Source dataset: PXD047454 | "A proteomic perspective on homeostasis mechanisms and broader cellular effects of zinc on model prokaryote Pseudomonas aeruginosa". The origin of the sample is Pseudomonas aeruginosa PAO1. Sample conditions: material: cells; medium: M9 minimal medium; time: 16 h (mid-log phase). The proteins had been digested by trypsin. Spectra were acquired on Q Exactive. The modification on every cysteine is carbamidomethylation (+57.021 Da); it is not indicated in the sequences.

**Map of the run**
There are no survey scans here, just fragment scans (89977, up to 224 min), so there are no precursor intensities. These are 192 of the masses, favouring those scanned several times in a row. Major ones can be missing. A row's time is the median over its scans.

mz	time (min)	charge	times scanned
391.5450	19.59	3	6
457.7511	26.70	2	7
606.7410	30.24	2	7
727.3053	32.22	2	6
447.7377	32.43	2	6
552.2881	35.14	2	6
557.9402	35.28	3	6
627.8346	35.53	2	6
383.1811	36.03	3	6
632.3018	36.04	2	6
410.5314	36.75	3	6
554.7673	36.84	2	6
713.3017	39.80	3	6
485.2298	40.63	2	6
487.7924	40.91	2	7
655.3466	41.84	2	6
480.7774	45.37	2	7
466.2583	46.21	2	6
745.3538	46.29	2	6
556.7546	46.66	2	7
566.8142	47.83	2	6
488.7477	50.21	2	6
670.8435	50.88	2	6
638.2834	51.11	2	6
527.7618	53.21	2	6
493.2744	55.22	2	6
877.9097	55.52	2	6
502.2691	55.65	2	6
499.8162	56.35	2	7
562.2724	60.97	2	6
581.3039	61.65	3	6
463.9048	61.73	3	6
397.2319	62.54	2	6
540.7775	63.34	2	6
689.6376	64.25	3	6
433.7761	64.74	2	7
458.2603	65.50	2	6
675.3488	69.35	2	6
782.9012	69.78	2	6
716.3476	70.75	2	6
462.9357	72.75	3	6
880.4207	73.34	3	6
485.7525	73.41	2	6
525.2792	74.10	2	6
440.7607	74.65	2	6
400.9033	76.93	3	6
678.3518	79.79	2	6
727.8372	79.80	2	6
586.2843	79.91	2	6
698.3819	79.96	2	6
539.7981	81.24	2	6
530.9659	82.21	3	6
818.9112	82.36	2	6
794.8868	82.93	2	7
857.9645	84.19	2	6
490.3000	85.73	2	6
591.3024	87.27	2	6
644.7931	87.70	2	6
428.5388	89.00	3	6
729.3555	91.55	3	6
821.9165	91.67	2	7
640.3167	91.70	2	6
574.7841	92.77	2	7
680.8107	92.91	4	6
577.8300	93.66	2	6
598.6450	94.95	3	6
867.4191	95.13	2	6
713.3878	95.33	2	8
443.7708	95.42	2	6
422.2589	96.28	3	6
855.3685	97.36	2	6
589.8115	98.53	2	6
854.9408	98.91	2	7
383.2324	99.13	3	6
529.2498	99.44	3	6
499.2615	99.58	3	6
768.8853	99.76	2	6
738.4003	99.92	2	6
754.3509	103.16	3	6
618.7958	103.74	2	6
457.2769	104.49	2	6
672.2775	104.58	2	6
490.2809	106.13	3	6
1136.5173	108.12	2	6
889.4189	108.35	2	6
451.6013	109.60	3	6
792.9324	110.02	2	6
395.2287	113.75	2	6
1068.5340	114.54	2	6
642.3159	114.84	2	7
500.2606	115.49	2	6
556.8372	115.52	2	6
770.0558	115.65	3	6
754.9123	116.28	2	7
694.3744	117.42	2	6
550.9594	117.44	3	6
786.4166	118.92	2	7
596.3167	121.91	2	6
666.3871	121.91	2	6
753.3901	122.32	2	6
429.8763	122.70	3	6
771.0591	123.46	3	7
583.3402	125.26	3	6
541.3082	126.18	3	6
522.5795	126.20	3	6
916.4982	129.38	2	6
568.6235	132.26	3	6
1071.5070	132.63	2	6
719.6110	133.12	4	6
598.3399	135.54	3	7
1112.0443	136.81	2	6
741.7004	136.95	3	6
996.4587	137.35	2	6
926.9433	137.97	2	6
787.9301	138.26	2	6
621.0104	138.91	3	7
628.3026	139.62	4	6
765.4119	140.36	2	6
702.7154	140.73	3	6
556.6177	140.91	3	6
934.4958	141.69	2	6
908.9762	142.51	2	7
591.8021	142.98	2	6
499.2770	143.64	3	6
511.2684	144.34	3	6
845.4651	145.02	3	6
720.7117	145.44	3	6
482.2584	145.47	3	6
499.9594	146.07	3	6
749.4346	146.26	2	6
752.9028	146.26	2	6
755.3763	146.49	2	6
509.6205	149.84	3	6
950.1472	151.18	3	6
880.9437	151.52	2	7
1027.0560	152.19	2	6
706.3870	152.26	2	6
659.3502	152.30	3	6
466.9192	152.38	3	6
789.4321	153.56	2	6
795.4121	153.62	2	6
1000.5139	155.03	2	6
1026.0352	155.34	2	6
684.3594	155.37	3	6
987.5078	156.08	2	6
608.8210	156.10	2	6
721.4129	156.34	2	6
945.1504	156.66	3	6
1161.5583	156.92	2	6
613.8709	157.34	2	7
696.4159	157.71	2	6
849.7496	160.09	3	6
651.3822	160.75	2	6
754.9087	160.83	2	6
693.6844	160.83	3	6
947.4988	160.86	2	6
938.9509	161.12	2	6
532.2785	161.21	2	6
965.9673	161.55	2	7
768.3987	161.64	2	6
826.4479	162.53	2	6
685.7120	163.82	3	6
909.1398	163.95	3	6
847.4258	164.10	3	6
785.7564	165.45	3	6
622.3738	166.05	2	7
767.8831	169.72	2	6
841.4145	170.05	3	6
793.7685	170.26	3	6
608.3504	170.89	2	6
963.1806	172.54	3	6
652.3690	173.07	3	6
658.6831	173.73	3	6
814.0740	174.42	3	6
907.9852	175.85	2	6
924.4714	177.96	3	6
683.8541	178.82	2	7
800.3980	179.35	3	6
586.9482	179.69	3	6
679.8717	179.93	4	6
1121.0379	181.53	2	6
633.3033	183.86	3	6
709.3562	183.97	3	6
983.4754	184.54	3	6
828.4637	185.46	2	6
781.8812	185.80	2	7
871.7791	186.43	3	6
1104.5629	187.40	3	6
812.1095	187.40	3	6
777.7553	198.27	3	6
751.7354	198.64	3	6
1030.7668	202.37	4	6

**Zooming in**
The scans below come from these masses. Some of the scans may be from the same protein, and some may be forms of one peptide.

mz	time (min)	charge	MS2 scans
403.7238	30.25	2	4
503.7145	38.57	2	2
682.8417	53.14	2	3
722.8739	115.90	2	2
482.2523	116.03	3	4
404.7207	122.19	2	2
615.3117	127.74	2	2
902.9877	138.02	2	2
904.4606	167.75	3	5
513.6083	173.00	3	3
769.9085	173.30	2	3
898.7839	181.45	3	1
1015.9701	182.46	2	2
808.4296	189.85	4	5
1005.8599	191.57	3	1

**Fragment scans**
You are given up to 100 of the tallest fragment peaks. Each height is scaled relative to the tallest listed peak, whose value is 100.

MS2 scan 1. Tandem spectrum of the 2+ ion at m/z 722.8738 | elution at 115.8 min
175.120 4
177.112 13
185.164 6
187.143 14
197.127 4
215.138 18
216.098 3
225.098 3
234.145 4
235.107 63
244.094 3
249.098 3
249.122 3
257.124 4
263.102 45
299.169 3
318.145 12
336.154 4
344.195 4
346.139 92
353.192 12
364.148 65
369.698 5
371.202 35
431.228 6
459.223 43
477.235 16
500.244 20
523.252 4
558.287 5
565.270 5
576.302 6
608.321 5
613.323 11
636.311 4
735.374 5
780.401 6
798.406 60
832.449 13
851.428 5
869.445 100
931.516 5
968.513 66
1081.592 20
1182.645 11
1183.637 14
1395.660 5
Labelled peaks:
234.145 y2 +SK
371.202 y3 +H
500.244 y4 +E
613.323 y5 +L
798.406 y7 +GQ
869.445 y8 +A
968.513 y9 +V
1081.592 y10 +L
1182.645 y11 +T
263.102 b2 +DF
364.148 b3 +T
477.235 b4 +L
576.302 b5 +V
353.192 y3-H2O
780.401 y7-H2O
851.428 y8-H2O
346.139 b3-H2O
459.223 b4-H2O
558.287 b5-H2O
235.107 a2
336.154 a3
187.143 int(TL-CO)
197.127 int(TL-H2O)
215.138 int(TL)
225.098 int(HS)
249.122 int(FT)
257.124 int(AGQ)
299.169 int(GQL)
Suggested sequence: DFTLVAGQLEHSK - high, 99%

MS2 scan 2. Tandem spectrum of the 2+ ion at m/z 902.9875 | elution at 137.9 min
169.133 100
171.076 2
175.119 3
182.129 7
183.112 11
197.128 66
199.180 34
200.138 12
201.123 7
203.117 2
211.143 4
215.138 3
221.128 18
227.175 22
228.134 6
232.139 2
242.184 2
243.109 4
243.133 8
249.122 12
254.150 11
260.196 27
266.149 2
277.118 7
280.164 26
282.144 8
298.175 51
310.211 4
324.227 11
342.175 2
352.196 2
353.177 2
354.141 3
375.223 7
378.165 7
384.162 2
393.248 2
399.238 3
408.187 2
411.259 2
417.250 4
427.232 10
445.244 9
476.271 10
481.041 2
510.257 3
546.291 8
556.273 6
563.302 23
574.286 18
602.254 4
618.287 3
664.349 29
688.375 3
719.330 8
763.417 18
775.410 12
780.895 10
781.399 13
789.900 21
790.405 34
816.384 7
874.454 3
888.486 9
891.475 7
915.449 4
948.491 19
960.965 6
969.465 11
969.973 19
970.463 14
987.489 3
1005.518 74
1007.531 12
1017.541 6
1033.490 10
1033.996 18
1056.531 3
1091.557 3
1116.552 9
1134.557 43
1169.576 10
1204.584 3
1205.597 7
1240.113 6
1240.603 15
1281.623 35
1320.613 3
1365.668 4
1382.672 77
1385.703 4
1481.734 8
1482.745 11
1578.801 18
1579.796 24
Labelled peaks:
260.196 y2 +LK
375.223 y3 +D
476.271 y4 +T
563.302 y5 +S
664.349 y6 +T
763.417 y7 +V
891.475 y8 +Q
948.491 y9 +G
1005.518 y10 +G
1134.557 y11 +E
1281.623 y12 +F
1382.672 y13 +T
1481.734 y14 +V
1578.801 y15 +P
789.900 y15 2+
227.175 b2 +LL
324.227 b3 +P
242.184 y2-H2O
874.454 y8-NH3
1116.552 y11-H2O
780.895 y15-H2O 2+
199.180 a2
169.133 int(PV-CO)
183.112 int(VT-H2O)
197.128 int(PV)
200.138 int(QV-CO)
201.123 int(VT)
211.143 int(LP)
221.128 int(TF-CO)
228.134 int(QV)
243.109 int(GGQ)
249.122 int(TF)
277.118 int(FE)
280.164 int(PVT-H2O)
298.175 int(PVT)
310.211 int(LPV)
342.175 int(GGQV)
378.165 int(TFE)
411.259 int(LPVT)
445.244 int(PVTF)
574.286 int(PVTFE)
781.399 y15-H2O 2+ 13C
790.405 y15 2+ 13C
1482.745 y14 13C
1579.796 y15 13C
Suggested sequence: LLPVTFEGGQVTSTDLK - high, 99%

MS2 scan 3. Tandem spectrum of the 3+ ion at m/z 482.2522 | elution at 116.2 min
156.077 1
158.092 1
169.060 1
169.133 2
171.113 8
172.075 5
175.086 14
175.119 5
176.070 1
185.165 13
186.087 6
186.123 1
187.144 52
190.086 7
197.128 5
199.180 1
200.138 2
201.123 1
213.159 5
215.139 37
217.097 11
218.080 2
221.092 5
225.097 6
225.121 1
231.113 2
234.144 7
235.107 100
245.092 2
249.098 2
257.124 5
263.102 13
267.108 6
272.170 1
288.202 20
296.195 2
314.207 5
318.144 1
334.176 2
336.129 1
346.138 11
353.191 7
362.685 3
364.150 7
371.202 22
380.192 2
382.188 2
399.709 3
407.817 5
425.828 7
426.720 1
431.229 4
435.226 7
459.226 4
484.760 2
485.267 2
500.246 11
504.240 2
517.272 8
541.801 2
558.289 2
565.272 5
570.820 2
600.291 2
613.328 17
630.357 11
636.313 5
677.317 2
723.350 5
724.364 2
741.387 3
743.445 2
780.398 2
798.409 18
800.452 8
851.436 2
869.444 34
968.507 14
Same neutral mass as scan 1, in a different charge state and at about the same time. Shared peaks include scan 1's b3, y2, y3, y4, y5, y7, y8 and y9.
Labelled peaks:
234.144 y2 +SK
371.202 y3 +H
500.246 y4 +E
613.328 y5 +L
741.387 y6 +Q
798.409 y7 +G
399.709 y7 2+
869.444 y8 +A
435.226 y8 2+
968.507 y9 +V
484.760 y9 2+
263.102 b2 +DF
364.150 b3 +T
353.191 y3-H2O
724.364 y6-NH3
362.685 y6-NH3 2+
780.398 y7-H2O
851.436 y8-H2O
245.092 b2-H2O
346.138 b3-H2O
459.226 b4-H2O
558.289 b5-H2O
235.107 a2
158.092 int(GQ-CO)
171.113 int(VA)
185.165 int(LV-CO)
186.087 int(GQ)
187.144 int(TL-CO)
197.128 int(TL-H2O)
213.159 int(LV)
215.139 int(TL)
225.097 int(HS)
249.098 int(EH-H2O)
257.124 int(AGQ)
267.108 int(EH)
296.195 int(TLV-H2O)
314.207 int(TLV)
380.192 int(LEH)
Suggested sequence: DFTLVAGQLEHSK - high, 99%

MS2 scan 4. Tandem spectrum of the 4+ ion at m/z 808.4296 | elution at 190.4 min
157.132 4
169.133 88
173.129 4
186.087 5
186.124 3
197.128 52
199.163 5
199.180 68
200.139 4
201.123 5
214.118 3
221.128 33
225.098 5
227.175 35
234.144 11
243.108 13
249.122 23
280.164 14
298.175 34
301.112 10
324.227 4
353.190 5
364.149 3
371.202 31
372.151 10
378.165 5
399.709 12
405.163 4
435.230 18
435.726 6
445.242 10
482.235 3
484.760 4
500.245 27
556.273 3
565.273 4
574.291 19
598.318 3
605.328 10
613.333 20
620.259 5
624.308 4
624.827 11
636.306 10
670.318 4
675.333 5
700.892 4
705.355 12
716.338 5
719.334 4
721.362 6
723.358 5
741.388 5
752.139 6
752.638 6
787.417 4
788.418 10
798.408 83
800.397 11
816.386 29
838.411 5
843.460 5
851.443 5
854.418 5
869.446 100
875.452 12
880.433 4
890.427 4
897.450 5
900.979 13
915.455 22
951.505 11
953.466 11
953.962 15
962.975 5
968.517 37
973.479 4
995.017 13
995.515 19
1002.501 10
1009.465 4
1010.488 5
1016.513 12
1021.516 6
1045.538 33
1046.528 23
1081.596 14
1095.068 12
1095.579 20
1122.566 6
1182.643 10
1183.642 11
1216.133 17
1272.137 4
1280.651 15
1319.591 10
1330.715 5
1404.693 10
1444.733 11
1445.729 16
Relative to scan 3, the neutral mass is about 1785.95 Da heavier. The peaks in common include scan 3's y5, y6, y7, y7 2+, y8, y8 2+, y9 and y9 2+.
Labelled peaks:
234.144 y2 +SK
371.202 y3 +H
500.245 y4 +E
613.333 y5 +L
741.388 y6 +Q
798.408 y7 +G
399.709 y7 2+
869.446 y8 +A
435.230 y8 2+
968.517 y9 +V
484.760 y9 2+
1081.596 y10 +L
1182.643 y11 +T
1444.733 y13 +DF
843.460 y15 2+ +LK
900.979 y16 2+ +D
995.017 y18 2+ +ST
1045.538 y19 2+ +T
1095.068 y20 2+ +V
1216.133 y23 2+ +GGQ
1280.651 y24 2+ +E
1404.693 y26 2+ +TF
227.175 b2 +LL
324.227 b3 +P
951.505 b18 2+
353.190 y3-H2O
482.235 y4-H2O
851.443 y8-H2O
1272.137 y24-NH3 2+
1445.729 y27-NH3 2+
1016.513 b19-NH3 2+
199.180 a2
169.133 int(PV-CO)
173.129 int(VT-CO)
186.087 int(GQ)
197.128 int(PV)
201.123 int(VT)
221.128 int(TF-CO)
225.098 int(HS)
243.108 int(GGQ)
249.122 int(TF)
280.164 int(PVT-H2O)
298.175 int(PVT)
364.149 int(DFT)
372.151 int(EGGQ)
378.165 int(TFE)
405.163 int(TSTD)
445.242 int(PVTF)
995.515 y18 2+ 13C
1095.579 y20 2+ 13C
1183.642 y11 13C
Suggested sequence: LLPVTFEGGQVTSTDLKDFTLVAGQLEHSK - high, 99%

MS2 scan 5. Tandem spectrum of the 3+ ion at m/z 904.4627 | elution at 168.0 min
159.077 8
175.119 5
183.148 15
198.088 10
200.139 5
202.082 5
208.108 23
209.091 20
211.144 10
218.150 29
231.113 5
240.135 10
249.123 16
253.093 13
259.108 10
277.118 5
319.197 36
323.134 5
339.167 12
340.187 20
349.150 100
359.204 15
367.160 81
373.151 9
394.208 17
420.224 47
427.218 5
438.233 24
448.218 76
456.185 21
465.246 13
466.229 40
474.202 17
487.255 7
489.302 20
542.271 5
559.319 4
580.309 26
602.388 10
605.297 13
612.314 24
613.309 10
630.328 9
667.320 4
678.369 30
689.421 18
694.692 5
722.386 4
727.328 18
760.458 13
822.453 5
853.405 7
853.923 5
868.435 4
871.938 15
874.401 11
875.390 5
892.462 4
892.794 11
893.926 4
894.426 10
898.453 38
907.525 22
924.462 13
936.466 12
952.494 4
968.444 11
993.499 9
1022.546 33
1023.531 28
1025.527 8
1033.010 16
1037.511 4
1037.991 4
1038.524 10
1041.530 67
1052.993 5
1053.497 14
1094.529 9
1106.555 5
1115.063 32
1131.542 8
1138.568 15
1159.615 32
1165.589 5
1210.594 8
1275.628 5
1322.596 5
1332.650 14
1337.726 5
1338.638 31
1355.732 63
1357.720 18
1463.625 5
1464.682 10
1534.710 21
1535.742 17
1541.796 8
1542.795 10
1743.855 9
Labelled peaks:
218.150 y2 +AK
319.197 y3 +T
489.302 y5 +GL
602.388 y6 +L
689.421 y7 +S
760.458 y8 +A
907.525 y9 +F
1022.546 y10 +D
1159.615 y11 +H
580.309 y11 2+
1355.732 y13 +PV
678.369 y13 2+
1541.796 y15 +GE
871.938 y17 2+ +SN
936.466 y18 2+ +E
1041.530 y20 2+ +PL
1115.063 y21 2+ +F
630.328 b6
200.139 y2-H2O
1337.726 y13-H2O
1033.010 y20-NH3 2+
1106.555 y21-NH3 2+
208.108 b2-H2O
209.091 b2-NH3
367.160 b4-NH3
465.246 b5-H2O
466.229 b5-NH3
612.314 b6-H2O
822.453 b8-H2O
1038.524 b10-H2O
1338.638 b13-H2O
1535.742 b15-NH3
893.926 b17-H2O 2+
1131.542 b22-H2O 2+
898.453 precursor-H2O 3+
159.077 int(GT)
183.148 int(PL-CO)
202.082 int(SN)
211.144 int(PL)
253.093 int(HD)
340.187 int(PLE)
427.218 int(PLES)
487.255 int(FPLE)
667.320 int(PVHDFA)
1542.795 y15 13C
Suggested sequence: QPGTVFPLESNGEPVHDFASLGLTAK - high, 99%
Looks chimeric with: EFNTIAVDDGIAMGHDGMLYSLPSR/3 at m/z 903.76, with y1 175.119, b2 277.118, y3 359.204, y5 559.319, b5 605.297, y6 722.386, y9 1023.531, y14 1534.710

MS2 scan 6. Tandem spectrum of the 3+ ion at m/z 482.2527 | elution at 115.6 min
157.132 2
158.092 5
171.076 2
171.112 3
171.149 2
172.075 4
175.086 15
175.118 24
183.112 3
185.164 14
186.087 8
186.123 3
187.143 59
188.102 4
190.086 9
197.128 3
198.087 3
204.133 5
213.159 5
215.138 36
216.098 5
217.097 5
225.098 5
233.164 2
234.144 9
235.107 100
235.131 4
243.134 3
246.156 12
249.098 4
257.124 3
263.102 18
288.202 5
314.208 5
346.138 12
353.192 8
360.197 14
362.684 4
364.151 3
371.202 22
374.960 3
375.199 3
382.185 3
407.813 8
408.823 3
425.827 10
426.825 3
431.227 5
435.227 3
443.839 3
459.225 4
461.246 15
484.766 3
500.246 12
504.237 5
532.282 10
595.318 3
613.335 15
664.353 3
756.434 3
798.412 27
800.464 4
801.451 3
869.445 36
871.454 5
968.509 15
Same precursor as scan 3. Shared peaks include that scan's y3, y4, y5, y7, y8, y8 2+, y9 and y9 2+.
Labelled peaks:
234.144 y2 +SK
371.202 y3 +H
500.246 y4 +E
613.335 y5 +L
798.412 y7 +GQ
869.445 y8 +A
435.227 y8 2+
968.509 y9 +V
484.766 y9 2+
263.102 b2 +DF
364.151 b3 +T
353.192 y3-H2O
595.318 y5-H2O
362.684 y6-NH3 2+
346.138 b3-H2O
459.225 b4-H2O
235.107 a2
158.092 int(GQ-CO)
171.112 int(VA)
185.164 int(LV-CO)
186.087 int(GQ)
187.143 int(TL-CO)
197.128 int(TL-H2O)
213.159 int(LV)
215.138 int(TL)
225.098 int(HS)
243.134 int(LE)
257.124 int(AGQ)
314.208 int(TLV)
Suggested sequence: DFTLVAGQLEHSK - high, 99%

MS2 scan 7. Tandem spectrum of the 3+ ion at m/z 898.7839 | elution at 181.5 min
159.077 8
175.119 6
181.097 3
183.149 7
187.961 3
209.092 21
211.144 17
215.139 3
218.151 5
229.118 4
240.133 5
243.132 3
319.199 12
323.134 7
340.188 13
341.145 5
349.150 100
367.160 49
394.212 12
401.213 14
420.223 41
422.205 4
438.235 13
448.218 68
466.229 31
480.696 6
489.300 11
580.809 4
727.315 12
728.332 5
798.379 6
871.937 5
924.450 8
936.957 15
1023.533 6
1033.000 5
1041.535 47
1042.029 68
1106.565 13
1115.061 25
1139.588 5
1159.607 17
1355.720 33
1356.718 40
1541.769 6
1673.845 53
Compared with scan 5, this peptide measures about 17.04 Da lighter. The peaks in common include scan 5's y3, y5, y11, y13, y15, y17 2+, y20 2+ and y21 2+.
Labelled peaks:
218.151 y2 +AK
319.199 y3 +T
489.300 y5 +GL
1159.607 y11
1355.720 y13 +PV
1541.769 y15 +GE
871.937 y17 2+ +SN
1041.535 y20 2+ +PLE
1115.061 y21 2+ +F
209.092 b2 +(-17.03)-QP
367.160 b4 +GT
466.229 b5 +V
1033.000 y20-NH3 2+
1106.565 y21-NH3 2+
349.150 b4-H2O
448.218 b5-H2O
181.097 a2
438.235 a5
159.077 int(GT)
183.149 int(PL-CO)
211.144 int(PL)
215.139 int(LT)
243.132 int(LE)
340.188 int(PLE)
1042.029 y20 2+ 13C
1356.718 y13 13C
Suggested sequence: (-17.03)-QPGTVFPLESNGEPVHDFASLGLTAK - fairly high, 90%

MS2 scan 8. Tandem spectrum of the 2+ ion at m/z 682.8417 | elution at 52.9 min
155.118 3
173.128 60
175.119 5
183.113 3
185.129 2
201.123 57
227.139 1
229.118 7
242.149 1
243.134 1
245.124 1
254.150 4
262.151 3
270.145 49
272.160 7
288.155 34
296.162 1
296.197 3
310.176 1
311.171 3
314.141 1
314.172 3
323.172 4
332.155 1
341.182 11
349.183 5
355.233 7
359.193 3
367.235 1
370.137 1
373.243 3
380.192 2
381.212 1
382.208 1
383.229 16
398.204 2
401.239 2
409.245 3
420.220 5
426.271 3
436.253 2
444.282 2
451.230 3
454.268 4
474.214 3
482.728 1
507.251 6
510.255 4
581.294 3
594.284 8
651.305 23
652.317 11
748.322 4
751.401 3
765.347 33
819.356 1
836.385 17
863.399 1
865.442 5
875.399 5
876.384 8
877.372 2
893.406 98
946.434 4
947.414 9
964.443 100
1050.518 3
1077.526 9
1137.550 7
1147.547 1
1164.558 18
Labelled peaks:
175.119 y1 +R
262.151 y2 +S
349.183 y3 +S
420.220 y4 +A
507.251 y5 +S
594.284 y6 +S
651.305 y7 +G
765.347 y8 +N
836.385 y9 +A
893.406 y10 +G
964.443 y11 +A
482.728 y11 2+
1077.526 y12 +I
1164.558 y13 +S
201.123 b2 +SL
288.155 b3 +S
401.239 b4 +I
245.124 y2-NH3
332.155 y3-NH3
748.322 y8-NH3
819.356 y9-NH3
875.399 y10-H2O
876.384 y10-NH3
946.434 y11-H2O
947.414 y11-NH3
474.214 y11-NH3 2+
183.113 b2-H2O
270.145 b3-H2O
383.229 b4-H2O
454.268 b5-H2O
173.128 a2
373.243 a4
185.129 int(IA)
242.149 int(IAG)
254.150 int(SIA-H2O)
272.160 int(SIA)
Suggested sequence: SLSIAGANGSSASSR - high, 99%
Looks chimeric with: VESGQNVAAEAYK/2 at m/z 683.34, with b2 229.118, y2 310.176, y3 381.212, y4 510.255, y5 581.294, y7 751.401, y8 865.442, y10 1050.518, y11 1137.550

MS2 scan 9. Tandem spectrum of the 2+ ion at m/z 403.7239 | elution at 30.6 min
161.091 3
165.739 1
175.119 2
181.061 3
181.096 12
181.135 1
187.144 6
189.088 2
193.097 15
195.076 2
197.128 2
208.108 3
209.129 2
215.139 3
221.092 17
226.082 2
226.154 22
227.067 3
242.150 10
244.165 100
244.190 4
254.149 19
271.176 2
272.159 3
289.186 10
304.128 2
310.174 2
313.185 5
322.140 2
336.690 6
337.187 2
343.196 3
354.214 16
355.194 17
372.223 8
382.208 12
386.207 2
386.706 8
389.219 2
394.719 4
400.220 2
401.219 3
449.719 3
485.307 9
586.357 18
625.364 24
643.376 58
Labelled peaks:
244.165 y2 +PK
372.223 y3 +Q
485.307 y4 +L
586.357 y5 +T
643.376 y6 +G
221.092 b2 +YG
322.140 b3 +T
226.154 y2-H2O
354.214 y3-H2O
355.194 y3-NH3
625.364 y6-H2O
313.185 y6-H2O 2+
304.128 b3-H2O
193.097 a2
394.719 precursor-H2O 2+
187.144 int(TL-CO)
197.128 int(TL-H2O)
215.139 int(TL)
242.150 int(LQ)
254.149 int(GTL-H2O)
272.159 int(GTL)
343.196 int(TLQ)
400.220 int(GTLQ)
Suggested sequence: YGTLQPK - high, 99%

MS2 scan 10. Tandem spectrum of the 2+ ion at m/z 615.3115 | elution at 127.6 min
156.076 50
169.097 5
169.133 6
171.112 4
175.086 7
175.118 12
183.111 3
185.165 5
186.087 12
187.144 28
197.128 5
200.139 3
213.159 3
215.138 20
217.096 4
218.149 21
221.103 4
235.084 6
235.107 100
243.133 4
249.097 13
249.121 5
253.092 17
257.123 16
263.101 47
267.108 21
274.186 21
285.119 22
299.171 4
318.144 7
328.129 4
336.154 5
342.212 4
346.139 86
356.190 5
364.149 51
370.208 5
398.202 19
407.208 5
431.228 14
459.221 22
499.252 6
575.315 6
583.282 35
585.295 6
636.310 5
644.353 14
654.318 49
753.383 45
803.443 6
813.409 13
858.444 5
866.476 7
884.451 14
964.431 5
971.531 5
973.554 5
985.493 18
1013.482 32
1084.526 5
Compared with scan 1, this peptide measures about 215.12 Da lighter. Recurring here: that scan's b2 and b3. Moved by the same mass: that scan's y3 to 156.076 (y1 here), y4 to 285.119 (y2 here), y5 to 398.202 (y3 here), y7 to 583.282 (y5 here), y8 to 654.318 (y6 here).
Labelled peaks:
156.076 y1 +H
285.119 y2 +E
398.202 y3 +L
583.282 y5 +GQ
654.318 y6 +A
753.383 y7 +V
866.476 y8 +L
263.101 b2 +DF
364.149 b3 +T
267.108 y2-H2O
636.310 y6-H2O
346.139 b3-H2O
459.221 b4-H2O
235.107 a2
336.154 a3
171.112 int(VA)
185.165 int(LV-CO)
186.087 int(GQ)
187.144 int(TL-CO)
197.128 int(TL-H2O)
213.159 int(LV)
215.138 int(TL)
243.133 int(LE)
249.121 int(FT)
257.123 int(AGQ)
299.171 int(GQL)
356.190 int(VAGQ)
370.208 int(AGQL)
Suggested sequence: DFTLVAGQLEH - high, 99%

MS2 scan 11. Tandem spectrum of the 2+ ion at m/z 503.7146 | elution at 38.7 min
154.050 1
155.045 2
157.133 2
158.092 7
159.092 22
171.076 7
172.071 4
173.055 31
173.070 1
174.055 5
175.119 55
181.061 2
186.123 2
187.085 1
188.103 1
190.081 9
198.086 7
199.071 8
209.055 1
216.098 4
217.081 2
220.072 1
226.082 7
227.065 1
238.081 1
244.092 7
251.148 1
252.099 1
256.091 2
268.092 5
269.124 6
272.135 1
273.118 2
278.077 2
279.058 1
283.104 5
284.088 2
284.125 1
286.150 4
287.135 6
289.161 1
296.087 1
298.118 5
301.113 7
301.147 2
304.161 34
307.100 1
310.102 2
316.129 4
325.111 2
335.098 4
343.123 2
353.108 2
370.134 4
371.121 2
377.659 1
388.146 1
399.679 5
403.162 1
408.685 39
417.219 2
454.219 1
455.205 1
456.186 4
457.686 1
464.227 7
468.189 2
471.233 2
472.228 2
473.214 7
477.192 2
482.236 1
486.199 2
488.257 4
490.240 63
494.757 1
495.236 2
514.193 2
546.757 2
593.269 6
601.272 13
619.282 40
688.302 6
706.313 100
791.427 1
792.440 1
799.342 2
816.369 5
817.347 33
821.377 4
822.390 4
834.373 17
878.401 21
Labelled peaks:
175.119 y1 +R
304.161 y2 +E
490.240 y3 +W
619.282 y4 +E
706.313 y5 +S
834.373 y6 +Q
173.055 b2 +GD
301.113 b3 +Q
388.146 b4 +S
158.092 y1-NH3
286.150 y2-H2O
287.135 y2-NH3
472.228 y3-H2O
473.214 y3-NH3
601.272 y4-H2O
688.302 y5-H2O
816.369 y6-H2O
817.347 y6-NH3
408.685 y6-H2O 2+
155.045 b2-H2O
283.104 b3-H2O
284.088 b3-NH3
370.134 b4-H2O
371.121 b4-NH3
273.118 a3
188.103 int(QS-CO)
198.086 int(QS-H2O)
199.071 int(SE-H2O)
216.098 int(QS)
217.081 int(SE)
244.092 int(DQ)
298.118 int(EW-H2O)
316.129 int(EW)
403.162 int(SEW)
159.092 imm W
Suggested sequence: GDQSEWER - high, 99%

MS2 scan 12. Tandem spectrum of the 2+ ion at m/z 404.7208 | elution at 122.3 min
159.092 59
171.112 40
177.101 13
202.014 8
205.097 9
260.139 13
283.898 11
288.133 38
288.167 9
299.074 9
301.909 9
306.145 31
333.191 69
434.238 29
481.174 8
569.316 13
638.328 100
Labelled peaks:
333.191 y2 +WK
434.238 y3 +T
638.328 y5 +GF
171.112 b2 +GL
177.101 int(GF-CO)
205.097 int(GF)
260.139 int(TW-CO)
288.133 int(TW)
306.145 int(GFT)
159.092 imm W
Suggested sequence: GLGFTWK - fairly high, 95%

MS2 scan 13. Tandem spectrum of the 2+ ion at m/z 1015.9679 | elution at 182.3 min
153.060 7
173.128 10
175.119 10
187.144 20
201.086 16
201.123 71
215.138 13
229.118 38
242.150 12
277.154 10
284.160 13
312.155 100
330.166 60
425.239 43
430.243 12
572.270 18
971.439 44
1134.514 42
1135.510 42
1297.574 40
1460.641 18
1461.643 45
Labelled peaks:
572.270 y4
971.439 y8
1134.514 y9 +Y
1297.574 y10 +Y
1460.641 y11 +Y
229.118 b2 +DL
330.166 b3 +T
312.155 b3-H2O
425.239 b4-H2O
201.123 a2
187.144 int(LT-CO)
215.138 int(LT)
242.150 int(LQ)
1135.510 y9 13C
Suggested sequence: DLTLQYYYGNLDDFYK - fairly high, 90%

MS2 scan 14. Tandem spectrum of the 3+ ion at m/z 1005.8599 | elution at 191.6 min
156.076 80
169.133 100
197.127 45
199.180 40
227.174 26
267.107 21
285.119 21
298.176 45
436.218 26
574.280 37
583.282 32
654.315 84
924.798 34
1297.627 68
Against scan 4, the neutral mass is about 215.13 Da lighter. The peaks in common include scan 4's b2. Shifted by that mass: scan 4's y3 to 156.076 (y1 here), y4 to 285.119 (y2 here), y7 to 583.282 (y5 here), y8 to 654.315 (y6 here).
Labelled peaks:
156.076 y1 +H
285.119 y2 +E
583.282 y5 +GQL
654.315 y6 +A
227.174 b2 +LL
267.107 y2-H2O
199.180 a2
169.133 int(PV-CO)
197.127 int(PV)
298.176 int(PVT)
Suggested sequence: LLPVTFEGGQVTSTDLKDFTLVAGQLEH - low, 60%

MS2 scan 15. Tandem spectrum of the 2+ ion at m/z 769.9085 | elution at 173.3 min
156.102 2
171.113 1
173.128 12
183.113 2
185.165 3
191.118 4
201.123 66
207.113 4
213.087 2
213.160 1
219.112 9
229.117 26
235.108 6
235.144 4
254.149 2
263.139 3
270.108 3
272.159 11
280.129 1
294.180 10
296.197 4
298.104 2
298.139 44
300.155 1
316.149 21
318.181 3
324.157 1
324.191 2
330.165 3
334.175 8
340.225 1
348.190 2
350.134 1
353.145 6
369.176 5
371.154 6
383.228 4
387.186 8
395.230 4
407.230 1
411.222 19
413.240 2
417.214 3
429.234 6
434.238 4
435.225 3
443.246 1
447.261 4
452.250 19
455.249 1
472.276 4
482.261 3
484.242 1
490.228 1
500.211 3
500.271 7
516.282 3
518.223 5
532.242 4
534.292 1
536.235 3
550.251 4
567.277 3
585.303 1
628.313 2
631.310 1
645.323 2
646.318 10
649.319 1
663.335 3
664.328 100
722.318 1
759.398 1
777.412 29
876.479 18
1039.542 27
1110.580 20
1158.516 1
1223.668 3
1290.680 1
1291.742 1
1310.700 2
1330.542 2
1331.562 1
Labelled peaks:
294.180 y2 +FK
395.230 y3 +T
452.250 y4 +G
567.277 y5 +D
664.328 y6 +P
777.412 y7 +I
876.479 y8 +V
1039.542 y9 +Y
1110.580 y10 +A
1223.668 y11 +L
1310.700 y12 +S
229.117 b2 +DI
316.149 b3 +S
429.234 b4 +L
500.271 b5 +A
663.335 b6 +Y
434.238 y4-H2O
435.225 y4-NH3
550.251 y5-NH3
646.318 y6-H2O
759.398 y7-H2O
298.139 b3-H2O
411.222 b4-H2O
482.261 b5-H2O
645.323 b6-H2O
201.123 a2
472.276 a5
185.165 int(VI-CO)
207.113 int(AY-CO)
213.087 int(PD)
213.160 int(VI)
235.108 int(AY)
235.144 int(YV-CO)
254.149 int(SLA-H2O)
263.139 int(YV)
270.108 int(PDG)
272.159 int(SLA)
334.175 int(AYV)
348.190 int(LAY)
371.154 int(PDGT)
447.261 int(LAYV)
518.223 int(PDGTF)
Suggested sequence: DISLAYVIPDGTFK - high, 99%

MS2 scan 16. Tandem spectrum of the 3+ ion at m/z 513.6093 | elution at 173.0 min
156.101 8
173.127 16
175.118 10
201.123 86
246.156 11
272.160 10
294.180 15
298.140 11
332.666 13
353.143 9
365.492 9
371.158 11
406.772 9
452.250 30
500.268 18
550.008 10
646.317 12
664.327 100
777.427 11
The same neutral mass as scan 15, at another charge and at about the same time. Recurring here: scan 15's b5, y2, y4 and y6.
Labelled peaks:
294.180 y2 +FK
452.250 y4 +GT
664.327 y6 +PD
332.666 y6 2+
500.268 b5
646.317 y6-H2O
298.140 b3-H2O
201.123 a2
272.160 int(SLA)
Suggested sequence: DISLAYVIPDGTFK - fairly high, 90%

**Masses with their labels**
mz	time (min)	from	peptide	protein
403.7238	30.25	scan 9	YGTLQPK	oprE
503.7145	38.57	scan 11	GDQSEWER	oprE
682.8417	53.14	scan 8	SLSIAGANGSSASSR	oprE
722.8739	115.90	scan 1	DFTLVAGQLEHSK	oprE
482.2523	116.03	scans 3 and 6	DFTLVAGQLEHSK	oprE
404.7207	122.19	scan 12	GLGFTWK	oprE
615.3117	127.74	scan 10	DFTLVAGQLEH	oprE
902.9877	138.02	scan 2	LLPVTFEGGQVTSTDLK	oprE
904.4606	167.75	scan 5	QPGTVFPLESNGEPVHDFASLGLTAK	oprE
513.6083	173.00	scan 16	DISLAYVIPDGTFK	oprE
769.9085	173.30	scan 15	DISLAYVIPDGTFK	oprE
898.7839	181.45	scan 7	(-17.03)-QPGTVFPLESNGEPVHDFASLGLTAK	oprE
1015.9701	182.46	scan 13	DLTLQYYYGNLDDFYK	oprE
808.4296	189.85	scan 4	LLPVTFEGGQVTSTDLKDFTLVAGQLEHSK	oprE
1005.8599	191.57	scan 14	LLPVTFEGGQVTSTDLKDFTLVAGQLEH (uncertain)	oprE, if the peptide is right

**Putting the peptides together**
- Scans 1, 2, 3, 4, 5, 6, 7, 8, 9, 10, 11, 12, 13, 15 and 16: 11 peptides of Anaerobically-induced outer membrane porin OprE (oprE, G3XDA5). These scans cover residues 109-134, 144-150, 161-190, 199-213, 230-245 and 398-426 of its 460 residues. Scan 14 may belong here too.